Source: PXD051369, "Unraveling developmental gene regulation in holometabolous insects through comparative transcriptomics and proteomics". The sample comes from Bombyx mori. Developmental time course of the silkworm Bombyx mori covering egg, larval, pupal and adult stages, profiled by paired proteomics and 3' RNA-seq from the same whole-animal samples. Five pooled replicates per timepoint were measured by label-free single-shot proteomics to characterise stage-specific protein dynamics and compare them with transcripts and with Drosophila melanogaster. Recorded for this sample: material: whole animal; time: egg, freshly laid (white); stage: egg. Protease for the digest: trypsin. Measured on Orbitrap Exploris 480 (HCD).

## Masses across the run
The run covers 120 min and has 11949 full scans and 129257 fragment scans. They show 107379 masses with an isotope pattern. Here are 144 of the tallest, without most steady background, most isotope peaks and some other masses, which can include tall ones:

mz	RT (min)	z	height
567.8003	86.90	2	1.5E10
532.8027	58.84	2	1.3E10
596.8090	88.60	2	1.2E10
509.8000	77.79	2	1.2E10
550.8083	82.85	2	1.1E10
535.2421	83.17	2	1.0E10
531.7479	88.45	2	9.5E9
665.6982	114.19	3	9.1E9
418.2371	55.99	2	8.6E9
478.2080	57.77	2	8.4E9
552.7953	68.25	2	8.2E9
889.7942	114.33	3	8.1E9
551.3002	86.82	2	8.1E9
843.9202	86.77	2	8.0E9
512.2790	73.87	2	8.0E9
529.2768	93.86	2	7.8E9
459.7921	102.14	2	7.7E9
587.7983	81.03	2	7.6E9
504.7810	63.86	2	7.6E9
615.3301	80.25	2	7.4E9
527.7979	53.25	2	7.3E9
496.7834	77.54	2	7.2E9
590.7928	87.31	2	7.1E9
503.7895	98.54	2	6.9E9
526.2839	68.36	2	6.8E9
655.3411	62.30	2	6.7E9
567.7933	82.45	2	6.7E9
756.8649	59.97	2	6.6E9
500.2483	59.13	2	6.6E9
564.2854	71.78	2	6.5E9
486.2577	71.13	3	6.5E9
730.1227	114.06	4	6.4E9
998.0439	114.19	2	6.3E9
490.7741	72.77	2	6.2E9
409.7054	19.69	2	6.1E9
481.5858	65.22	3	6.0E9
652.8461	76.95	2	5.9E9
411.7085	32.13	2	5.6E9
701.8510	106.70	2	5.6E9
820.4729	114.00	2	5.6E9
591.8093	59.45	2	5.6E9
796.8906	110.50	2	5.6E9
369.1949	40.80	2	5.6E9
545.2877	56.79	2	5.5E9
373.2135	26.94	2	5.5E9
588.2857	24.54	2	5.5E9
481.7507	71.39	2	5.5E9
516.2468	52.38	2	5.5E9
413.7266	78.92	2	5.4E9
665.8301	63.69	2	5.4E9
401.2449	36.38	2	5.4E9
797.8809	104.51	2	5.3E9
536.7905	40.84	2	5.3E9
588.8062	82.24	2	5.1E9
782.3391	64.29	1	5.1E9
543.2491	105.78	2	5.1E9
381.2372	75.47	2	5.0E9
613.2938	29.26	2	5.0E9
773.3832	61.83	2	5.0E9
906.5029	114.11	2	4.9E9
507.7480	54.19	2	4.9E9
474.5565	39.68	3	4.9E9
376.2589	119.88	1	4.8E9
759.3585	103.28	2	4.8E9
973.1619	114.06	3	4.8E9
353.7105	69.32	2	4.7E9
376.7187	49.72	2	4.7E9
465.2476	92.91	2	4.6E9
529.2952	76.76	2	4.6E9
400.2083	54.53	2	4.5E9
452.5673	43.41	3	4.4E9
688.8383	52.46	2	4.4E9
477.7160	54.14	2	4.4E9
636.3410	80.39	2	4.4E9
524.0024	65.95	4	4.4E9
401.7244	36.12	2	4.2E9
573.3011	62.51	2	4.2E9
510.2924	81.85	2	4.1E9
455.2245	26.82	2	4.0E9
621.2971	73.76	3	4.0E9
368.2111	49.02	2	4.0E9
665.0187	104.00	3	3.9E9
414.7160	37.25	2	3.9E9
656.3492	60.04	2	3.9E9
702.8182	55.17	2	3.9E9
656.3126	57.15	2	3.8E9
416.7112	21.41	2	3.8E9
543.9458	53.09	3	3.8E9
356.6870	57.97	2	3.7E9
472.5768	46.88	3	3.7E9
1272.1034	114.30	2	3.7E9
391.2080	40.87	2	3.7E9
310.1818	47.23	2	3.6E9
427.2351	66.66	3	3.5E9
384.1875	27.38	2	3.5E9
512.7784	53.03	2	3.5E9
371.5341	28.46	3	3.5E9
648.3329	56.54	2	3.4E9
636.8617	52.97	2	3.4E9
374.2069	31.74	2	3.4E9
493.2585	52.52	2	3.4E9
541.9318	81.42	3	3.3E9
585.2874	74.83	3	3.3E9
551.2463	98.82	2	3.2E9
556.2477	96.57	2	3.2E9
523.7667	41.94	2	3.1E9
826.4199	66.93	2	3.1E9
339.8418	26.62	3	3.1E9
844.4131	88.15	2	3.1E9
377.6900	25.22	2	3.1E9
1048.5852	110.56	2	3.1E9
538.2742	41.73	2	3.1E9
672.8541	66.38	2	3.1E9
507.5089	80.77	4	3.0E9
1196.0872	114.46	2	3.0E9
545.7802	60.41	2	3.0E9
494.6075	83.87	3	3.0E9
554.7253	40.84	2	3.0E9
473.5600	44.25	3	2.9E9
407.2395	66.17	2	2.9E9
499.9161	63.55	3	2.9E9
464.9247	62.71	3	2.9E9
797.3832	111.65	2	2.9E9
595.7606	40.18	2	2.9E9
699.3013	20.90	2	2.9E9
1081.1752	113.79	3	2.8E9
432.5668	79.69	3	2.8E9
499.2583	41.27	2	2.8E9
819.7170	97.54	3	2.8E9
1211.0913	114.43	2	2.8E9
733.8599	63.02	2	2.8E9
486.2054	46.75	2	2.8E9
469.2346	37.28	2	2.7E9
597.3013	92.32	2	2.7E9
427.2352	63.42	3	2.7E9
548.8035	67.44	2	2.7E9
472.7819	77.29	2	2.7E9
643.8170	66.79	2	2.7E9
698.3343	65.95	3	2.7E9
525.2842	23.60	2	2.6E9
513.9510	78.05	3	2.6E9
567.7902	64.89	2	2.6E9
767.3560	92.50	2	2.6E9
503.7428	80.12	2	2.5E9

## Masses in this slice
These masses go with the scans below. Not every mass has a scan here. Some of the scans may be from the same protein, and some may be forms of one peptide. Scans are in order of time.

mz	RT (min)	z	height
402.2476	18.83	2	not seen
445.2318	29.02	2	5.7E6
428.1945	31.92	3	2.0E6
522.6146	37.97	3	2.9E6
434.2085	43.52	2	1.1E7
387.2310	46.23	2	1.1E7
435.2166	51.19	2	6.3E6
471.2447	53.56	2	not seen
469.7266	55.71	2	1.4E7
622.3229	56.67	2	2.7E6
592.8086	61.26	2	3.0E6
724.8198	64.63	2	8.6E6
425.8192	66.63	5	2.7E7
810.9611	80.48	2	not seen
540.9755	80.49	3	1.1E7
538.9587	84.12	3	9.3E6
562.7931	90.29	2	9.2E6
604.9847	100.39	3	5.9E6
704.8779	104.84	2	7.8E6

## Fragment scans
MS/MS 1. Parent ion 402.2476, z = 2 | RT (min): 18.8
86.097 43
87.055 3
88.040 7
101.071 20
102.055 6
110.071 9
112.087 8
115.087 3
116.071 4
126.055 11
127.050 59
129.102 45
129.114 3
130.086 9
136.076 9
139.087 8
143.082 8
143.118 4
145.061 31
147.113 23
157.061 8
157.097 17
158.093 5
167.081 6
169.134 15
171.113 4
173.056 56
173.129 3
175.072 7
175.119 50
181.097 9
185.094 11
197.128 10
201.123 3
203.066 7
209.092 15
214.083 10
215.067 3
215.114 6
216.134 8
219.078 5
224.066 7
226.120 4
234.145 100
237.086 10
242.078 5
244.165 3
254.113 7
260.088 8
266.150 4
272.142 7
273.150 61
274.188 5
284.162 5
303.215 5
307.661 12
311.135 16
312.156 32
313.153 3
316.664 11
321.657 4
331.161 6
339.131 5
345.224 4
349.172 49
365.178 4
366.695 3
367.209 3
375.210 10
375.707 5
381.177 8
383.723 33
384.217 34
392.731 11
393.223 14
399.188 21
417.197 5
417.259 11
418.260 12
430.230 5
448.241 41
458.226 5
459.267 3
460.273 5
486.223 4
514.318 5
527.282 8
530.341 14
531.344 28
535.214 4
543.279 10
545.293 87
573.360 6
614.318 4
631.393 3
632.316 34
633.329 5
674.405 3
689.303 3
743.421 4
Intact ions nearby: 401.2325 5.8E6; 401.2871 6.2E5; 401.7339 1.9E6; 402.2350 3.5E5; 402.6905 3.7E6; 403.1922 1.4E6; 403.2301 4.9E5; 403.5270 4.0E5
Annotated peaks:
y1 +R: 175.119
y2 +K: 303.215
y3 +N: 417.259
y4 +I: 530.341
b2 +SG: 145.061
y1-NH3: 158.093
b2-H2O: 127.050
L/I immonium: 86.097
N immonium: 87.055
R-NH3 immonium: 112.087
R immonium: 129.114
y4+i: 531.344
ID: SGKINKR picked at isotope +1 (prob. 90%)
Protein: Eukaryotic translation initiation factor 3 subunit C (eIF3-S8, Q0ZB76)

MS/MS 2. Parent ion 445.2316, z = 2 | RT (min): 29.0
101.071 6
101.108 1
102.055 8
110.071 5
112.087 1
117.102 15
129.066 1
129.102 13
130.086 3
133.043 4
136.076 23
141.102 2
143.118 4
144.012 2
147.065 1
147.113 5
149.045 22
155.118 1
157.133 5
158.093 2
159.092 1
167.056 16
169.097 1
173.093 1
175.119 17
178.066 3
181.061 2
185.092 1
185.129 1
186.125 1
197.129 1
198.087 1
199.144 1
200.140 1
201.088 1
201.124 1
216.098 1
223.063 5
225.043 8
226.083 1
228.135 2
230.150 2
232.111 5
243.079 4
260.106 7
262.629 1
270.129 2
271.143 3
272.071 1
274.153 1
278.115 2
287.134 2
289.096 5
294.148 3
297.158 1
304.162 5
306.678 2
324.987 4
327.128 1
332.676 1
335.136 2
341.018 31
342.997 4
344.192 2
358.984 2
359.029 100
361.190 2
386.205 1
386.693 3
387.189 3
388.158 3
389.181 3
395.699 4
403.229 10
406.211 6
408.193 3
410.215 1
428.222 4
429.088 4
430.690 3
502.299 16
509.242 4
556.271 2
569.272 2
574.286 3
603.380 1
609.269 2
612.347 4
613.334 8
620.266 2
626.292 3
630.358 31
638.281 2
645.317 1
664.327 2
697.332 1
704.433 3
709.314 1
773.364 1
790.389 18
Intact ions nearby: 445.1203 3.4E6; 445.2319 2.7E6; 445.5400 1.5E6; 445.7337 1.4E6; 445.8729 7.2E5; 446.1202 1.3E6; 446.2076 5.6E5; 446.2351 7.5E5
Annotated peaks:
y1 +R: 175.119
y2 +E: 304.162
y3 +V: 403.229
y4 +V: 502.299
y5 +Q: 630.358
y6 +C(cam): 790.389
y6²⁺: 395.699
b2 +VC(cam): 260.106
y1-NH3: 158.093
y2-NH3: 287.134
y3-NH3: 386.205
y5-H2O: 612.347
y5-NH3: 613.334
y5-H2O²⁺: 306.678
y6-NH3: 773.364
y6-H2O²⁺: 386.693
b5-NH3: 569.272
b6-H2O: 697.332
a2: 232.111
Q immonium: 101.071
E immonium: 102.055
R-NH3 immonium: 112.087
C(cam) immonium: 133.043
ID: VC(cam)QVVER (prob. 99%)
Protein: Eukaryotic translation initiation factor 3 subunit C (eIF3-S8, Q0ZB76)
Probably mixed in: KYNYGAETNM(ox)K [z=3] - y1 147.113, y2 294.148, b3 406.211, y3 408.193, y4 509.242, b5 626.292, y5 638.281, y6 709.314

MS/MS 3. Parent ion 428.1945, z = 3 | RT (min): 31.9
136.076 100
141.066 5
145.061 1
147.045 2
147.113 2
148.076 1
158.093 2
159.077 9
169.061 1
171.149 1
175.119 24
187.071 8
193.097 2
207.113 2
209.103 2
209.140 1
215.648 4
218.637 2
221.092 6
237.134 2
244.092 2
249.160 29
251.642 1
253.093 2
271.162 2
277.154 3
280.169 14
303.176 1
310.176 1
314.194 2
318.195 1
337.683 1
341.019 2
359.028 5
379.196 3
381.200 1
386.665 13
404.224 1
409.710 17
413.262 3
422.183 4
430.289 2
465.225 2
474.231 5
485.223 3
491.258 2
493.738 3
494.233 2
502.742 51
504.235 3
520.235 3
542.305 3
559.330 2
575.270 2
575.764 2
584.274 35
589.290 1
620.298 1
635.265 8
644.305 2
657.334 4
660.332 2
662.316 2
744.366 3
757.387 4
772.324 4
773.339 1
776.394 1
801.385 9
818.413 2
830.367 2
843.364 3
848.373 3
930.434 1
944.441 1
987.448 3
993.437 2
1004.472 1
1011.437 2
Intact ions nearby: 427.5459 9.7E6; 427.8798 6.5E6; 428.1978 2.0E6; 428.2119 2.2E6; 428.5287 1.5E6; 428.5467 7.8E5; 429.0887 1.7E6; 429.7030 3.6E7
Annotated peaks:
y1 +R: 175.119
y4 +ETD: 520.235
y5 +D: 635.265
y6 +H: 772.324
y6²⁺: 386.665
y7 +A: 843.364
y7²⁺: 422.183
b2 +YI: 277.154
b8: 993.437
y1-NH3: 158.093
a2: 249.160
AH internal: 209.103
HD internal: 253.093
Y immonium: 136.076
ID: YIYAHDETDR (prob. 99%)
Protein: Eukaryotic translation initiation factor 3 subunit C (eIF3-S8, Q0ZB76)
Probably mixed in: IYGEGSDEVRR [z=3] - y3 430.289, y4 559.330, y7 818.413, y9 1004.472

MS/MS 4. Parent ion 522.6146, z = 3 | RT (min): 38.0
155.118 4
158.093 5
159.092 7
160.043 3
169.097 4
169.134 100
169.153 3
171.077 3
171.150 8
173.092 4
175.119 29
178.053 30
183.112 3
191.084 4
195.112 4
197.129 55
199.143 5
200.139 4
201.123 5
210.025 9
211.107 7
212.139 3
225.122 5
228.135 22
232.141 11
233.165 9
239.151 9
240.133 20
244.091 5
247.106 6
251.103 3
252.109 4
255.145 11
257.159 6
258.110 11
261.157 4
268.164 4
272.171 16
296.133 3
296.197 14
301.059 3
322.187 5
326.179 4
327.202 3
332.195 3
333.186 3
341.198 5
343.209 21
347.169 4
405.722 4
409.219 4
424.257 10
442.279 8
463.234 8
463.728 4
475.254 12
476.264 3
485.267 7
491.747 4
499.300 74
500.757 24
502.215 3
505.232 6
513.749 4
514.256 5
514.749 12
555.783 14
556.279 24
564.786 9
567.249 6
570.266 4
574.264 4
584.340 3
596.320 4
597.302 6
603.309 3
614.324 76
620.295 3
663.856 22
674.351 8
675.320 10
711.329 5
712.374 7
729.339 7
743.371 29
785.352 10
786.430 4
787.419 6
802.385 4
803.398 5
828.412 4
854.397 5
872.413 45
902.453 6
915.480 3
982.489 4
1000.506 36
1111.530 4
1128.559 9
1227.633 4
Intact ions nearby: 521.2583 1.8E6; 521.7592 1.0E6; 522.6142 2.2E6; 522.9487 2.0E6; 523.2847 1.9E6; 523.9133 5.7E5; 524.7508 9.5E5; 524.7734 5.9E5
Annotated peaks:
y1 +R: 175.119
y2 +P: 272.171
y3 +A: 343.209
y4 +V: 442.279
y5 +G: 499.300
y6 +N(deam): 614.324
y7 +E: 743.371
y8 +E: 872.413
y9 +K: 1000.506
y9²⁺: 500.757
y10 +Q: 1128.559
y10²⁺: 564.786
y11 +V: 1227.633
y12²⁺ +V: 663.856
y13²⁺ +P: 712.374
y13³⁺: 475.254
b3 +AAP: 240.133
y1-NH3: 158.093
y2-NH3: 255.145
y3-NH3: 326.179
y6-NH3: 597.302
y8-H2O: 854.397
y9-H2O: 982.489
y9-H2O²⁺: 491.747
y10-NH3: 1111.530
y10-H2O²⁺: 555.783
y10-NH3²⁺: 556.279
b12-H2O²⁺: 603.309
a3: 212.139
AP internal: 169.097
PV-CO internal: 169.134
VV-CO internal: 171.150
PV internal: 197.129
VV internal: 199.143
VQ-CO internal: 200.139
VQ internal: 228.135
QK internal: 257.159
APV internal: 268.164
PVV internal: 296.197
VVQ internal: 327.202
PVVQ internal: 424.257
KEEN(deam) internal: 502.215
ID: AAPVVQKEEN(deam)GVAPR (prob. 99%)
Protein: Eukaryotic translation initiation factor 3 subunit C (eIF3-S8, Q0ZB76)

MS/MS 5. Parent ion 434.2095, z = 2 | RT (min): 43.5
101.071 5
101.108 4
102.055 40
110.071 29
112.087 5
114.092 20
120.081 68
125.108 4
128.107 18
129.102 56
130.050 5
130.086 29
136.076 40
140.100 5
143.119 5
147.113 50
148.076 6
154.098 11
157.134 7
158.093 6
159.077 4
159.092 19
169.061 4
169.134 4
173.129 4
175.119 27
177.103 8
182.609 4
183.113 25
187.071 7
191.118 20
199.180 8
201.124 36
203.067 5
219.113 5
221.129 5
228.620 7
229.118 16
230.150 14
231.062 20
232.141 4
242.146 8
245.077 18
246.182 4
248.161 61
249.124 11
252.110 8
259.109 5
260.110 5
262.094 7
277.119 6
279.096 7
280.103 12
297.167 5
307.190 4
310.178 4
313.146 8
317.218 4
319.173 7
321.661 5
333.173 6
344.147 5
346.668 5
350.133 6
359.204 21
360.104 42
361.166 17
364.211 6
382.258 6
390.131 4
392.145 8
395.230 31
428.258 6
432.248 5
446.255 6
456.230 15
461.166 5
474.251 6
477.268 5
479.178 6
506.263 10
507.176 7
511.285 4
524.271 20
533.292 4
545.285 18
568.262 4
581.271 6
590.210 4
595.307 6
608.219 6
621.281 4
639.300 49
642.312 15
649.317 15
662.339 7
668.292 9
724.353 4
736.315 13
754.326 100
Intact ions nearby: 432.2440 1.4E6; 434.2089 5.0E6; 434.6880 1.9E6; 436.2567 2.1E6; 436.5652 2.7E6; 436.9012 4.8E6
Annotated peaks:
y1 +K: 147.113
y2 +T: 248.161
y3 +F: 395.230
y4 +E: 524.271
y5 +D: 639.300
y6 +D: 754.326
b2 +LD: 229.118
b3 +D: 344.147
y1-H2O: 129.102
y1-NH3: 130.086
y2-H2O: 230.150
y4-H2O: 506.263
y6-H2O: 736.315
a2: 201.124
DDE internal: 360.104
DEF internal: 392.145
DDEF internal: 507.176
K immonium: 101.108
E immonium: 102.055
F immonium: 120.081
ID: LDDEFTK (prob. 99%)
Protein: Eukaryotic translation initiation factor 3 subunit C (eIF3-S8, Q0ZB76)

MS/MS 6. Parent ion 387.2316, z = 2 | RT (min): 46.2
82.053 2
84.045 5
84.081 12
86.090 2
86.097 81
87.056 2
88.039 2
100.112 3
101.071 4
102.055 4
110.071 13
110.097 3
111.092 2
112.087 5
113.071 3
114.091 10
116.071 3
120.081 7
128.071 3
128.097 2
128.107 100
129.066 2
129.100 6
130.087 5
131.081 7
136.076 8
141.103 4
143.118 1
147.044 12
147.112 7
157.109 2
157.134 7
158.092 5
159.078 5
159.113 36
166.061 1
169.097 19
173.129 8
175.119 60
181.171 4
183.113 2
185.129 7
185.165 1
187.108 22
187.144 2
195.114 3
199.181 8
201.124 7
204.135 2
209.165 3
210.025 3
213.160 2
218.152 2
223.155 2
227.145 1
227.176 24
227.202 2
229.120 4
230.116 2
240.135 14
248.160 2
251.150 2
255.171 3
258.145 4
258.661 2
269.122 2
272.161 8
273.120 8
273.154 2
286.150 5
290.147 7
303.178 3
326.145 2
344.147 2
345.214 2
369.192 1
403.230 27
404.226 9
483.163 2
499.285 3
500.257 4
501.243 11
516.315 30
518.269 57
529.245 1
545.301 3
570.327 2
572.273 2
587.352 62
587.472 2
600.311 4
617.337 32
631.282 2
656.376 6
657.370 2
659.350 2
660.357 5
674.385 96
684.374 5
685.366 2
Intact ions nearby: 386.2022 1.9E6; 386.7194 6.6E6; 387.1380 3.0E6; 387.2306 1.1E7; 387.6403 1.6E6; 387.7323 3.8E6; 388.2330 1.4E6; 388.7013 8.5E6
Annotated peaks:
y1 +R: 175.119
y2 +D: 290.147
y3 +I: 403.230
y4 +L: 516.315
y4²⁺: 258.661
y5 +A: 587.352
y6 +S: 674.385
b2 +VS: 187.108
b3 +A: 258.145
y1-H2O: 157.109
y1-NH3: 158.092
y2-NH3: 273.120
y4-NH3: 499.285
y5-NH3: 570.327
y6-H2O: 656.376
b2-H2O: 169.097
b3-H2O: 240.135
a2: 159.113
SA-CO internal: 131.081
AL-CO internal: 157.134
SA internal: 159.078
AL internal: 185.129
LI-CO internal: 199.181
ID-CO internal: 201.124
LI internal: 227.176
ID internal: 229.120
SAL internal: 272.161
L/I immonium: 86.097
D immonium: 88.039
R-NH3 immonium: 112.087
ID: VSALIDR (prob. 99%)
Protein: Eukaryotic translation initiation factor 3 subunit C (eIF3-S8, Q0ZB76)

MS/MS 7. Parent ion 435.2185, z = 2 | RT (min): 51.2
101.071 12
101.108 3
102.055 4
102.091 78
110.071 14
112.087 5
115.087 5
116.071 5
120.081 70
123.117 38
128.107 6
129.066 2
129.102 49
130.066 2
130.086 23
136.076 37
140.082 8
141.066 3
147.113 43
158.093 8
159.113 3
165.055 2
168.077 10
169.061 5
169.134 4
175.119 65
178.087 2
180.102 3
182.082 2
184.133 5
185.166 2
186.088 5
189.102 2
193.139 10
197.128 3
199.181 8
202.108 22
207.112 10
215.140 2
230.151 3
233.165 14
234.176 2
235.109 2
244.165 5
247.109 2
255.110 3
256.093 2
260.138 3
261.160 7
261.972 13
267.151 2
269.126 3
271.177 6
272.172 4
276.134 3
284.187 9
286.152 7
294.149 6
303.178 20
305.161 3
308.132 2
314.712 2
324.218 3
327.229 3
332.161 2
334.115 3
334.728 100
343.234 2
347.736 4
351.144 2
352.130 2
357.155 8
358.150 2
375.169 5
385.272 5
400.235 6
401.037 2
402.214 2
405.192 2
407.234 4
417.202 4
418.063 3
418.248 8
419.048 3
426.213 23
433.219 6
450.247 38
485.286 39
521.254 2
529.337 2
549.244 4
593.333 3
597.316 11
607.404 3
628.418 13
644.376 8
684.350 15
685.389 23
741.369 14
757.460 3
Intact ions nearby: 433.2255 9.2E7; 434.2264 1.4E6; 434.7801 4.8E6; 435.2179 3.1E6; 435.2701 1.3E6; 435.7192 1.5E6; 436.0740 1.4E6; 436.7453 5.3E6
Annotated peaks:
y1 +R: 175.119
y2 +Q: 303.178
y3 +F: 450.247
y4 +F: 597.316
y5 +S: 684.350
y6 +G: 741.369
b2 +QG: 186.088
y2-NH3: 286.152
y3-NH3: 433.219
b2-H2O: 168.077
b2-NH3: 169.061
b3-H2O: 255.110
b3-NH3: 256.093
b5-H2O: 549.244
a1: 101.071
a2: 158.093
p-H2O²⁺: 426.213
R-NH3 immonium: 112.087
F immonium: 120.081
ID: QGSFFQR (prob. 99%)
Protein: Eukaryotic translation initiation factor 3 subunit C (eIF3-S8, Q0ZB76)

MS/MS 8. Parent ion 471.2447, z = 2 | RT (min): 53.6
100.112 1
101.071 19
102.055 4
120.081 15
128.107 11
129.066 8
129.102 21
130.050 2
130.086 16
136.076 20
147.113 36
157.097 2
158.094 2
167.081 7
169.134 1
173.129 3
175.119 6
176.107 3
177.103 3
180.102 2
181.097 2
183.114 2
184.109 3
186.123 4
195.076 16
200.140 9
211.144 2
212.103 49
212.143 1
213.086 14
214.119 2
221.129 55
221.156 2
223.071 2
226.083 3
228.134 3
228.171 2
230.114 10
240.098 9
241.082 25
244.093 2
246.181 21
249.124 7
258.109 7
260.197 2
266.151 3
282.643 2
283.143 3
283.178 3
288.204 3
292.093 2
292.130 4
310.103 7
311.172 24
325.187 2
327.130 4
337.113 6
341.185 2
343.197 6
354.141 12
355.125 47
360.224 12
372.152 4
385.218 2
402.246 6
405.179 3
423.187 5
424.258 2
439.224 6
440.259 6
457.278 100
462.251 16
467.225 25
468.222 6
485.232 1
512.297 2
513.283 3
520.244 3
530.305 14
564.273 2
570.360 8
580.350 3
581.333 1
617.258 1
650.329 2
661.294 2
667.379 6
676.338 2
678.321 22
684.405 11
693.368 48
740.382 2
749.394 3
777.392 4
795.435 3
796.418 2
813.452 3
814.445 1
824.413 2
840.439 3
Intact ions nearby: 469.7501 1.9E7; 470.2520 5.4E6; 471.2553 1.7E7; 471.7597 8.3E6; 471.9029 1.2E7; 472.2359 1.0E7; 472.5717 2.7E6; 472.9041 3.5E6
Annotated peaks:
y1 +R: 175.119
y2 +L: 288.204
y3 +N: 402.246
y4 +Q: 530.305
y5 +Y: 693.368
y6 +F: 840.439
b2 +TF: 249.124
y1-NH3: 158.094
y3-NH3: 385.218
y4-H2O: 512.297
y4-NH3: 513.283
y5-NH3: 676.338
a2: 221.129
Q immonium: 101.071
F immonium: 120.081
Y immonium: 136.076
ID: TFYQNLR (prob. 99%)
Protein: Eukaryotic translation initiation factor 3 subunit C (eIF3-S8, Q0ZB76)

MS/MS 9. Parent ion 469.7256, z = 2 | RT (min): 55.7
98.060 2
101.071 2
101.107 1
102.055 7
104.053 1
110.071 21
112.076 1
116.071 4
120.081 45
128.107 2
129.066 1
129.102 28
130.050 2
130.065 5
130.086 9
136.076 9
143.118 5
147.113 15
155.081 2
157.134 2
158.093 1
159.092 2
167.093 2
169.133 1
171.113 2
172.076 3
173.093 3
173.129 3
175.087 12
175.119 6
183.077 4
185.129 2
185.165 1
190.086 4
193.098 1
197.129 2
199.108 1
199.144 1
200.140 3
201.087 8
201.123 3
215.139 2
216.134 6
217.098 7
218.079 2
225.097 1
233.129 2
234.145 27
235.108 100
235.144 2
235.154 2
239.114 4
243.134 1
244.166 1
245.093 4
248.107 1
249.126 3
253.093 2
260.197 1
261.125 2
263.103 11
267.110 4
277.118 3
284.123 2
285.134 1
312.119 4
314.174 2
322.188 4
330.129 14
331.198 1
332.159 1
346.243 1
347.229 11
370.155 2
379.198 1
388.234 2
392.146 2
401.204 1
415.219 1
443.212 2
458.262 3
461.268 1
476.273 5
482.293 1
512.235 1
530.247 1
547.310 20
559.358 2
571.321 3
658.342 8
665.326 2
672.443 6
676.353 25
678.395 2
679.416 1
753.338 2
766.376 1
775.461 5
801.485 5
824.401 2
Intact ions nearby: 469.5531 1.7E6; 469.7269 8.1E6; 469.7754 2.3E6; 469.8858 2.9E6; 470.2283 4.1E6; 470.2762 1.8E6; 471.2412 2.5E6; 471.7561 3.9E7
Annotated peaks:
y1 +K: 147.113
y2 +S: 234.145
y3 +I: 347.229
y4 +E: 476.273
y5 +A: 547.310
y6 +E: 676.353
b2 +DF: 263.103
b3 +E: 392.146
y1-H2O: 129.102
y1-NH3: 130.086
y2-H2O: 216.134
y4-H2O: 458.262
y6-H2O: 658.342
b2-H2O: 245.093
a2: 235.108
EA-CO internal: 173.093
IS-CO internal: 173.129
EA-H2O internal: 183.077
EA internal: 201.087
IS internal: 201.123
EI-CO internal: 215.139
EI internal: 243.134
FE-CO internal: 249.126
FE internal: 277.118
EAE-H2O internal: 312.119
AEI internal: 314.174
EAE internal: 330.129
AEIS internal: 401.204
EAEI internal: 443.212
K immonium: 101.107
E immonium: 102.055
F immonium: 120.081
ID: DFEAEISK (prob. 99%)
Protein: a variant or close relative of Eukaryotic translation initiation factor 3 subunit C (eIF3-S8, Q0ZB76)

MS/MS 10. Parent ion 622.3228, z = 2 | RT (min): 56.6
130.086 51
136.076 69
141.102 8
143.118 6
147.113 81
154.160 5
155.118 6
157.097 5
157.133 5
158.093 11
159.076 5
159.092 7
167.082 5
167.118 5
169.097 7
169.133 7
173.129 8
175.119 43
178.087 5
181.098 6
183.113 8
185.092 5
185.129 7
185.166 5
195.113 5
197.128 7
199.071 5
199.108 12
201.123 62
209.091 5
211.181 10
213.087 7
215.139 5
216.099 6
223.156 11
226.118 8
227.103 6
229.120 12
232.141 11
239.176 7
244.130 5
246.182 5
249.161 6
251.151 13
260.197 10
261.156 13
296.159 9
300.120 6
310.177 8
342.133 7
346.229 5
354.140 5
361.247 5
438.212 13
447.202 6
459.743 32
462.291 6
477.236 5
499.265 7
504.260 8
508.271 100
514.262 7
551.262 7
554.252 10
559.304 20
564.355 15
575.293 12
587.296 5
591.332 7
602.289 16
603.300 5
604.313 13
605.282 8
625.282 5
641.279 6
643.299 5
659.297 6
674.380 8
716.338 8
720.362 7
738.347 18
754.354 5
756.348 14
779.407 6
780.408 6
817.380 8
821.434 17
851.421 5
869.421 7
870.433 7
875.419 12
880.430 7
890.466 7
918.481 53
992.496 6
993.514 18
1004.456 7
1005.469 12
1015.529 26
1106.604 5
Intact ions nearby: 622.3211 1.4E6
Annotated peaks:
y1 +K: 147.113
y2 +I: 260.197
y3 +T: 361.247
y4 +T: 462.291
y5 +E: 591.332
y7 +TE: 821.434
y8 +P: 918.481
y8²⁺: 459.743
y9 +P: 1015.529
y9²⁺: 508.271
b2 +DL: 229.120
y1-NH3: 130.086
y9-H2O²⁺: 499.265
a2: 201.123
PPT internal: 296.159
ID: DLPPTEETTIK (prob. 95%)
Protein: Eukaryotic translation initiation factor 3 subunit C (eIF3-S8, Q0ZB76)

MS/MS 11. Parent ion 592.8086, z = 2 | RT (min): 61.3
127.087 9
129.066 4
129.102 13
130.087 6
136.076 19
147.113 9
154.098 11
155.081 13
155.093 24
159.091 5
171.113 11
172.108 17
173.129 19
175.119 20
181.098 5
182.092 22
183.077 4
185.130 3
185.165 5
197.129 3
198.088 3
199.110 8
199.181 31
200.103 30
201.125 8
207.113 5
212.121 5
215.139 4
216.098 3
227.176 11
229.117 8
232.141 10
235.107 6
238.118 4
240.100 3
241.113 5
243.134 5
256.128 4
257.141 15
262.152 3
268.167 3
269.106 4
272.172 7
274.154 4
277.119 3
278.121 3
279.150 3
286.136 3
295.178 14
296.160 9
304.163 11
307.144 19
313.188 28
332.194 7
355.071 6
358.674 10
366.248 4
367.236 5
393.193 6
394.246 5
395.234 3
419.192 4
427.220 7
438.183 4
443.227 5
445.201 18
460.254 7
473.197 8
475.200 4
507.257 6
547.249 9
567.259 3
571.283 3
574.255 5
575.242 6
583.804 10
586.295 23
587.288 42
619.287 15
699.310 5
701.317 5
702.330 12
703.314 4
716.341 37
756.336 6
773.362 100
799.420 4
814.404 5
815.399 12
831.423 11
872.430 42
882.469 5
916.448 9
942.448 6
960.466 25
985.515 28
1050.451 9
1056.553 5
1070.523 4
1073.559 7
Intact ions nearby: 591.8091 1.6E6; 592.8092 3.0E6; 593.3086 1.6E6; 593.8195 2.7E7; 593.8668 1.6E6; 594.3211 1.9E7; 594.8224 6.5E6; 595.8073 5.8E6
Annotated peaks:
y1 +R: 175.119
y3 +SM: 393.193
y5 +PE: 619.287
y6 +P: 716.341
y6²⁺: 358.674
y7 +G: 773.362
y8 +V: 872.430
y9 +L: 985.515
y10 +A: 1056.553
b2 +QA: 200.103
b3 +L: 313.188
y6-NH3: 699.310
y7-NH3: 756.336
b2-H2O: 182.092
b2-NH3: 183.077
b3-H2O: 295.178
b3-NH3: 296.160
b4-H2O: 394.246
b4-NH3: 395.234
a2: 172.108
p-H2O²⁺: 583.804
LVGP internal: 367.236
ID: QALVGPPESMR (prob. 99%)
Protein: Eukaryotic translation initiation factor 3 subunit C (eIF3-S8, Q0ZB76)

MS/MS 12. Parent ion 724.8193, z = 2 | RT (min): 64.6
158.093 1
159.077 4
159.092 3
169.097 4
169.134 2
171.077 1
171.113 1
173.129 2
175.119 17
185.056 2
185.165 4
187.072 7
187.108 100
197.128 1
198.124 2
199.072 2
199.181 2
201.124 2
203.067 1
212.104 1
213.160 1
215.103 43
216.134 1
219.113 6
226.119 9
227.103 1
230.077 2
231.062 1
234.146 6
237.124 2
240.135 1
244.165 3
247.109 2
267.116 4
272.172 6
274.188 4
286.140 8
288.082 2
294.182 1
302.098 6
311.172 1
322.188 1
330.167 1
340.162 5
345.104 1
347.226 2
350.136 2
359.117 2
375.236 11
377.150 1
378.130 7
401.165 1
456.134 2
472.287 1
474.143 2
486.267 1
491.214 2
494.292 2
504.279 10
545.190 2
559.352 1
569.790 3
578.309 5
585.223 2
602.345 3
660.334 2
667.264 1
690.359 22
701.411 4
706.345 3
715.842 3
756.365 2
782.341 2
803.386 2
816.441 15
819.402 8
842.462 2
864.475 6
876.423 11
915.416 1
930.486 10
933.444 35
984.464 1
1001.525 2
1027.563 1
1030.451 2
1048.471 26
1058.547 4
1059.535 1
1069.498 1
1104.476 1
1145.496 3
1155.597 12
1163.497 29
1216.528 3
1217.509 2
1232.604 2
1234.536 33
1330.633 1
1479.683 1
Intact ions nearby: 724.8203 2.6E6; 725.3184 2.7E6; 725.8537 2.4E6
Annotated peaks:
y1 +R: 175.119
y2 +V: 274.188
y3 +T: 375.236
y4 +E: 504.279
y5 +W: 690.359
y6 +E: 819.402
y7 +G: 876.423
y8 +G: 933.444
y9 +D: 1048.471
y10 +D: 1163.497
y11 +A: 1234.536
b2 +DV: 215.103
b3 +A: 286.140
b4 +D: 401.165
y1-NH3: 158.093
y4-H2O: 486.267
y10-H2O: 1145.496
y11-H2O: 1216.528
y11-NH3: 1217.509
a2: 187.108
AD-CO internal: 159.077
VA internal: 171.113
TV-CO internal: 173.129
AD internal: 187.072
TV internal: 201.124
DD-CO internal: 203.067
DGG internal: 230.077
DD internal: 231.062
DDG internal: 288.082
ADD internal: 302.098
ETV internal: 330.167
DDGG internal: 345.104
ADDG internal: 359.117
W immonium: 159.092
ID: DVADDGGEWETVR (prob. 99%)
Protein: Eukaryotic translation initiation factor 3 subunit C (eIF3-S8, Q0ZB76)

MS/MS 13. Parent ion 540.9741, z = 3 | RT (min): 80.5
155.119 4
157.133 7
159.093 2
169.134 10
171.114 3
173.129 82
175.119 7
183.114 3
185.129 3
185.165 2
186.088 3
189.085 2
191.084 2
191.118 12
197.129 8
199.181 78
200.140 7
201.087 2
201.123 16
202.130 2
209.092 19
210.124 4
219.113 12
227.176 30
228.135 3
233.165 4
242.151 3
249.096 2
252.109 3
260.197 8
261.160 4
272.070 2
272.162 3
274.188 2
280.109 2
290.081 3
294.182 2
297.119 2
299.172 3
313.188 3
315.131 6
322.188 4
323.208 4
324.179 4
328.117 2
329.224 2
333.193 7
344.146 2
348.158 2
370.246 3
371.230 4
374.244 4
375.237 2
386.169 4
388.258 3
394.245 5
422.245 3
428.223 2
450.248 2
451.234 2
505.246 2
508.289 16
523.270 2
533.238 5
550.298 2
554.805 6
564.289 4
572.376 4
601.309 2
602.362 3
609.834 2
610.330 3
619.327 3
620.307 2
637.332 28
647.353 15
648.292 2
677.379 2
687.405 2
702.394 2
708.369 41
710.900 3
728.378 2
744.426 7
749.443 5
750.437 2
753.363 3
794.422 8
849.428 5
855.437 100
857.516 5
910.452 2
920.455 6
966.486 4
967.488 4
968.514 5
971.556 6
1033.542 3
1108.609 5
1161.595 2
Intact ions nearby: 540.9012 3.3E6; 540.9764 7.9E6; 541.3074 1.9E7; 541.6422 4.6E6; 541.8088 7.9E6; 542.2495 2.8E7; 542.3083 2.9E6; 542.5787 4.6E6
Annotated peaks:
y2 +LK: 260.197
y3 +Q: 388.258
y5 +AL: 572.376
y6 +D: 687.405
y7 +G: 744.426
y8 +L: 857.516
y9 +N: 971.556
y10 +H: 1108.609
y10²⁺: 554.805
y13²⁺ +ALQ: 710.900
b2 +TV: 201.123
b3 +A: 272.162
y3-H2O: 370.246
y3-NH3: 371.230
y11-H2O²⁺: 609.834
y11-NH3²⁺: 610.330
y13-NH3²⁺: 702.394
b2-H2O: 183.114
a2: 173.129
ALQ internal: 313.188
ALQH internal: 450.248
ID: TVALQHNLGDALQLK (prob. 99%)
Protein: Eukaryotic translation initiation factor 3 subunit C (eIF3-S8, Q0ZB76)

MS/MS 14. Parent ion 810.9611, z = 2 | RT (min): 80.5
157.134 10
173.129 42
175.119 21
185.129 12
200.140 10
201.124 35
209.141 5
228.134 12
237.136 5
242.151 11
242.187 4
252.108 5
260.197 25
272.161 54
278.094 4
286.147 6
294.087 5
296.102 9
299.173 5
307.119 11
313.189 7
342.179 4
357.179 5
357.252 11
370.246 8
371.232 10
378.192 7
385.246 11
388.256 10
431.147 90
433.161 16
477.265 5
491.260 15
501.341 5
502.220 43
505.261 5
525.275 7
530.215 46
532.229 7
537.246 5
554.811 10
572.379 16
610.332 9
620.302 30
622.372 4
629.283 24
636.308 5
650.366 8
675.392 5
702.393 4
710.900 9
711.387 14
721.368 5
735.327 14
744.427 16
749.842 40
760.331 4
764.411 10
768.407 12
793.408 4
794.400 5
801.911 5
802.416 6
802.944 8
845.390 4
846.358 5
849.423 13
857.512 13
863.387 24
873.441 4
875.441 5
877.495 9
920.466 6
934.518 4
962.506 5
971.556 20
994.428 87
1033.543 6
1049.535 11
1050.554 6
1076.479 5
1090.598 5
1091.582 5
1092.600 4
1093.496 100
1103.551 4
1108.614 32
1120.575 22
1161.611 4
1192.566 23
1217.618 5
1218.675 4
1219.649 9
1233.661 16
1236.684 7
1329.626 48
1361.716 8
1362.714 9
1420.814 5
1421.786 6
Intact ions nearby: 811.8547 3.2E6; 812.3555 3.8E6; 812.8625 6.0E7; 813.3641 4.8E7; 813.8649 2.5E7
Same neutral mass as scan 13, in a different charge state and at about the same time. Recurring here: scan 13's y3, y5, y7, y8, y9, y10, y10²⁺ and y13²⁺.
Annotated peaks:
y2 +LK: 260.197
y3 +Q: 388.256
y4 +L: 501.341
y5 +A: 572.379
y7 +GD: 744.427
y8 +L: 857.512
y9 +N: 971.556
y10 +H: 1108.614
y10²⁺: 554.811
y11 +Q: 1236.684
y13²⁺ +AL: 710.900
b2 +TV: 201.124
b3 +A: 272.161
b4 +L: 385.246
b6 +QH: 650.366
b7 +N: 764.411
b8 +L: 877.495
b9 +G: 934.518
b10 +D: 1049.535
b10²⁺: 525.275
b11 +A: 1120.575
b12 +L: 1233.661
b13 +Q: 1361.716
y2-H2O: 242.187
y3-H2O: 370.246
y3-NH3: 371.232
y10-H2O: 1090.598
y10-NH3: 1091.582
y11-H2O: 1218.675
y11-NH3: 1219.649
y11-NH3²⁺: 610.332
y13-NH3²⁺: 702.393
b11-NH3: 1103.551
a2: 173.129
a4: 357.252
a6: 622.372
ALQ internal: 313.189
LGDA internal: 357.179
b13+i: 1362.714
ID: TVALQHNLGDALQLK (prob. 99%)
Protein: Eukaryotic translation initiation factor 3 subunit C (eIF3-S8, Q0ZB76)

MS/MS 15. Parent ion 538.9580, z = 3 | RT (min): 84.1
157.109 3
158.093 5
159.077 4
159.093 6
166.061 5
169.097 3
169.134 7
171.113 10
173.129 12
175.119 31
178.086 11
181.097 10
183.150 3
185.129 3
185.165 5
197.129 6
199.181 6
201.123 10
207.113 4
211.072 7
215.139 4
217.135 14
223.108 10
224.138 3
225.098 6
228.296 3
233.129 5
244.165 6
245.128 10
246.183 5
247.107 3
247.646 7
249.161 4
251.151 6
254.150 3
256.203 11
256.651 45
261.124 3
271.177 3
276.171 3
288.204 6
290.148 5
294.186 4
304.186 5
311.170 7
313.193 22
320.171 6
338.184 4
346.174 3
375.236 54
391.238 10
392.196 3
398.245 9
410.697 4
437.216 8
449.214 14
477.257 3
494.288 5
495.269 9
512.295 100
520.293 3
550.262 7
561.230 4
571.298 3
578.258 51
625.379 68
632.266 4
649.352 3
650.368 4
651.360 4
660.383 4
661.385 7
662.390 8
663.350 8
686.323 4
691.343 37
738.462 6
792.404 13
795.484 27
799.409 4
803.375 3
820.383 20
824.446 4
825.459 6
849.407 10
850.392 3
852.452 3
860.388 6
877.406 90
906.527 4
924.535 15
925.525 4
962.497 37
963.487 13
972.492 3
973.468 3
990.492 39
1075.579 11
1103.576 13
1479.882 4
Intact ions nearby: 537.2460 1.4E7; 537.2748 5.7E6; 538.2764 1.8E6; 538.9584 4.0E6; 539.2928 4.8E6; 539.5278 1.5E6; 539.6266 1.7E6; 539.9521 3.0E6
Annotated peaks:
y1 +R: 175.119
y2 +I: 288.204
y3 +S: 375.236
y4 +H: 512.295
y4²⁺: 256.651
y5 +I: 625.379
y5²⁺: 313.193
y6 +I: 738.462
y7 +G: 795.484
y7²⁺: 398.245
y8 +E: 924.535
b2 +RY: 320.171
b3 +E: 449.214
b4 +E: 578.258
b5 +L: 691.343
b5²⁺: 346.174
b6 +E: 820.383
b6²⁺: 410.697
b7 +G: 877.406
b8 +I: 990.492
b9 +I: 1103.576
y1-H2O: 157.109
y1-NH3: 158.093
y2-NH3: 271.177
y4-H2O: 494.288
y4-NH3: 495.269
y4-H2O²⁺: 247.646
y5-H2O²⁺: 304.186
b4-NH3: 561.230
b7-NH3: 860.388
b8-NH3: 973.468
a4: 550.262
a5: 663.350
a7: 849.407
a8: 962.497
a9: 1075.579
GI internal: 171.113
SI-CO internal: 173.129
SI internal: 201.123
HS internal: 225.098
IH internal: 251.151
IHS internal: 338.184
ID: RYEELEGIIHSIR (prob. 99%)
Protein: Eukaryotic translation initiation factor 3 subunit C (eIF3-S8, Q0ZB76)

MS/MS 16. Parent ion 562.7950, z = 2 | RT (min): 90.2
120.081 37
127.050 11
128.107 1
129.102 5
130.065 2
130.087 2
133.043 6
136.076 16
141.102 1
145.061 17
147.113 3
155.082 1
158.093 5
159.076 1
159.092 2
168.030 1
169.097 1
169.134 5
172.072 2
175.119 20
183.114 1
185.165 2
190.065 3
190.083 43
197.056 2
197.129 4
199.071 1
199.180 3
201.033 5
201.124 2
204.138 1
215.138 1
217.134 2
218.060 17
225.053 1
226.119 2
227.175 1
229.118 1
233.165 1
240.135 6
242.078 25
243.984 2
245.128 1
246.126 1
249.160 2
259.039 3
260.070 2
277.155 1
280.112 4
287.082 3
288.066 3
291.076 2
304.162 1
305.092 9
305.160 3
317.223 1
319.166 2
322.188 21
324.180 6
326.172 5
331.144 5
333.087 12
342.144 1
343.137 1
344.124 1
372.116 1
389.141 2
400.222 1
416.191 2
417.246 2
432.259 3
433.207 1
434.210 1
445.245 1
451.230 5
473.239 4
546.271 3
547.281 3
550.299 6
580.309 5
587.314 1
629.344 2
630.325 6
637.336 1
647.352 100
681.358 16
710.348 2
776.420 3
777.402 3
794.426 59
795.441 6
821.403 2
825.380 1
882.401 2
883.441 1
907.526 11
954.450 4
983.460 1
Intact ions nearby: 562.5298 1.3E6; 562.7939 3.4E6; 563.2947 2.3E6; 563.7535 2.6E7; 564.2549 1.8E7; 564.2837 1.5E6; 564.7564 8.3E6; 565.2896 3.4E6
Annotated peaks:
y1 +R: 175.119
y2 +E: 304.162
y3 +L: 417.246
y4 +Y: 580.309
y5 +T: 681.358
y7 +LL: 907.526
b2 +GC(cam): 218.060
b3 +L: 331.144
y1-NH3: 158.093
y3-NH3: 400.222
a2: 190.065
C(cam) immonium: 133.043
Y immonium: 136.076
ID: GC(cam)LLTYLER (prob. 99%)
Protein: Eukaryotic translation initiation factor 3 subunit C (eIF3-S8, Q0ZB76)

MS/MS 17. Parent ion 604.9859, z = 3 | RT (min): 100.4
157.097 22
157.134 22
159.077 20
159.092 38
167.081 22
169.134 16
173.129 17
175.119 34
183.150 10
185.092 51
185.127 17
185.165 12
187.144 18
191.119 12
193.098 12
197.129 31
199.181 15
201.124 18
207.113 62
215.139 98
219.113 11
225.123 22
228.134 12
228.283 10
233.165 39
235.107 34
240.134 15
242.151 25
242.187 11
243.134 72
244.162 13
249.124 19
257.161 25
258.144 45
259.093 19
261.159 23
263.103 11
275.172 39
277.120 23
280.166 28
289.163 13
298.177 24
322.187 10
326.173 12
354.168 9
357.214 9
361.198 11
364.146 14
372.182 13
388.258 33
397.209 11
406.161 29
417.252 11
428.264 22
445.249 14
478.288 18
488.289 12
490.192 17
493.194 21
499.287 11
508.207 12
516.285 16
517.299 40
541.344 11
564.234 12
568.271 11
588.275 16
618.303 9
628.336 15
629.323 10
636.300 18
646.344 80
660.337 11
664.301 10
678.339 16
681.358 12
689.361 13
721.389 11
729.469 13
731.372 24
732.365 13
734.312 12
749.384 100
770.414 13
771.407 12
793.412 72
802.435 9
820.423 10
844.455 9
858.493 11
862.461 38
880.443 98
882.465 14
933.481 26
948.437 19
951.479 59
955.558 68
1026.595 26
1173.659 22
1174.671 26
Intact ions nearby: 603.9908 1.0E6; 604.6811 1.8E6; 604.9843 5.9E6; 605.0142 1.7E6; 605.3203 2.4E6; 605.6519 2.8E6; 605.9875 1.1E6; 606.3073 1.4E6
Annotated peaks:
y2 +QK: 275.172
y3 +L: 388.258
y4 +E: 517.299
y5 +E: 646.344
y6 +F: 793.412
y6²⁺: 397.209
y7 +S: 880.443
y8 +A: 951.479
b2 +IK: 242.187
b3 +D: 357.214
b7: 749.384
b8 +L: 862.461
y2-H2O: 257.161
y2-NH3: 258.144
y4-H2O: 499.287
y5-H2O: 628.336
b6-H2O: 660.337
b7-H2O: 731.372
b7-NH3: 732.365
b8-H2O: 844.455
a7: 721.389
FEE internal: 406.161
SFEE internal: 493.194
ID: IKDFSSALASFEELQK (prob. 99%)
Protein: Eukaryotic translation initiation factor 3 subunit C (eIF3-S8, Q0ZB76)

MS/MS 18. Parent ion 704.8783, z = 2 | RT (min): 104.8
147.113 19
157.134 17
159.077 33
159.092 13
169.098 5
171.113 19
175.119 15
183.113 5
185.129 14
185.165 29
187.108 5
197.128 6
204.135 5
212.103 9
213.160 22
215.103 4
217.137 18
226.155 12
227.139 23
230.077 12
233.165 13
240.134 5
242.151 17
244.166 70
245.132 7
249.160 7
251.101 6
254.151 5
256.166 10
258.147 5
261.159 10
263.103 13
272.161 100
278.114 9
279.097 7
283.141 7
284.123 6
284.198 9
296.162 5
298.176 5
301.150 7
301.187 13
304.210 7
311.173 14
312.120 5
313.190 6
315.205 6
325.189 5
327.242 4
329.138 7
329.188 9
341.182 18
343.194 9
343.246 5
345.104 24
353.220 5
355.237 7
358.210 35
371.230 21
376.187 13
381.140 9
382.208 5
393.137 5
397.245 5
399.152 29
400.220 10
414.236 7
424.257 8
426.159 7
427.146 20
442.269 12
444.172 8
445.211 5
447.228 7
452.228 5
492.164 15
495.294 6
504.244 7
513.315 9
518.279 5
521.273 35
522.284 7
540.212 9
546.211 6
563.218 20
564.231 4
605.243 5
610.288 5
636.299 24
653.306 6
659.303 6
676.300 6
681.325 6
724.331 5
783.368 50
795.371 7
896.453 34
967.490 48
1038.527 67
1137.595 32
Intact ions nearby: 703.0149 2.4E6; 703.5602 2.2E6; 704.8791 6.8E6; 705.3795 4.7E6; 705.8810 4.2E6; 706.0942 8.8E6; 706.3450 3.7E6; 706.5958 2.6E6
Annotated peaks:
y1 +K: 147.113
y2 +P: 244.166
y3 +N: 358.210
y4 +Y: 521.273
y5 +D: 636.299
y6 +F: 783.368
y7 +L: 896.453
y8 +A: 967.490
y9 +A: 1038.527
y10 +V: 1137.595
b2 +SA: 159.077
b3 +I: 272.161
b4 +V: 371.230
b5 +A: 442.269
y2-H2O: 226.155
y2-NH3: 227.139
y3-NH3: 341.182
y4-NH3: 504.244
b3-H2O: 254.151
b4-H2O: 353.220
b5-H2O: 424.257
b6-H2O: 495.294
AI-CO internal: 157.134
VA internal: 171.113
AI internal: 185.129
IV-CO internal: 185.165
NP internal: 212.103
IV internal: 213.160
LF-CO internal: 233.165
VAA internal: 242.151
DY-CO internal: 251.101
AAL internal: 256.166
LF internal: 261.159
FD internal: 263.103
YN internal: 278.114
DY internal: 279.097
AIV internal: 284.198
AIVA internal: 355.237
LFD internal: 376.187
ALFD internal: 447.228
FDYN internal: 540.212
ID: SAIVAALFDYNPK (prob. 99%)
Protein: Eukaryotic translation initiation factor 3 subunit C (eIF3-S8, Q0ZB76)

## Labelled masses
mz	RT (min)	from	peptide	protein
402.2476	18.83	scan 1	SGKINKR picked at isotope +1	eIF3-S8
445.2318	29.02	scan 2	VC(cam)QVVER	eIF3-S8
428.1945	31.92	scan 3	YIYAHDETDR	eIF3-S8
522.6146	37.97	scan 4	AAPVVQKEEN(deam)GVAPR	eIF3-S8
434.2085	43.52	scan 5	LDDEFTK	eIF3-S8
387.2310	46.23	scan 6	VSALIDR	eIF3-S8
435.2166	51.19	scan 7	QGSFFQR	eIF3-S8
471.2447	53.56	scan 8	TFYQNLR	eIF3-S8
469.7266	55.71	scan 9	DFEAEISK	a variant or close relative of eIF3-S8
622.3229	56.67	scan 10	DLPPTEETTIK	eIF3-S8
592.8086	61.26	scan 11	QALVGPPESMR	eIF3-S8
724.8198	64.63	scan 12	DVADDGGEWETVR	eIF3-S8
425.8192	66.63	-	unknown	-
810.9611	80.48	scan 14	TVALQHNLGDALQLK	eIF3-S8
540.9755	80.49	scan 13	TVALQHNLGDALQLK	eIF3-S8
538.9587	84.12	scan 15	RYEELEGIIHSIR	eIF3-S8
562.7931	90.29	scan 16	GC(cam)LLTYLER	eIF3-S8
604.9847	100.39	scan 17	IKDFSSALASFEELQK	eIF3-S8
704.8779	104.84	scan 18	SAIVAALFDYNPK	eIF3-S8

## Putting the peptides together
- Scans 1, 2, 3, 4, 5, 6, 7, 8, 9, 10, 11, 12, 13, 14, 15, 16, 17 and 18: 17 peptides of Eukaryotic translation initiation factor 3 subunit C (eIF3-S8, Q0ZB76) or of its close relatives.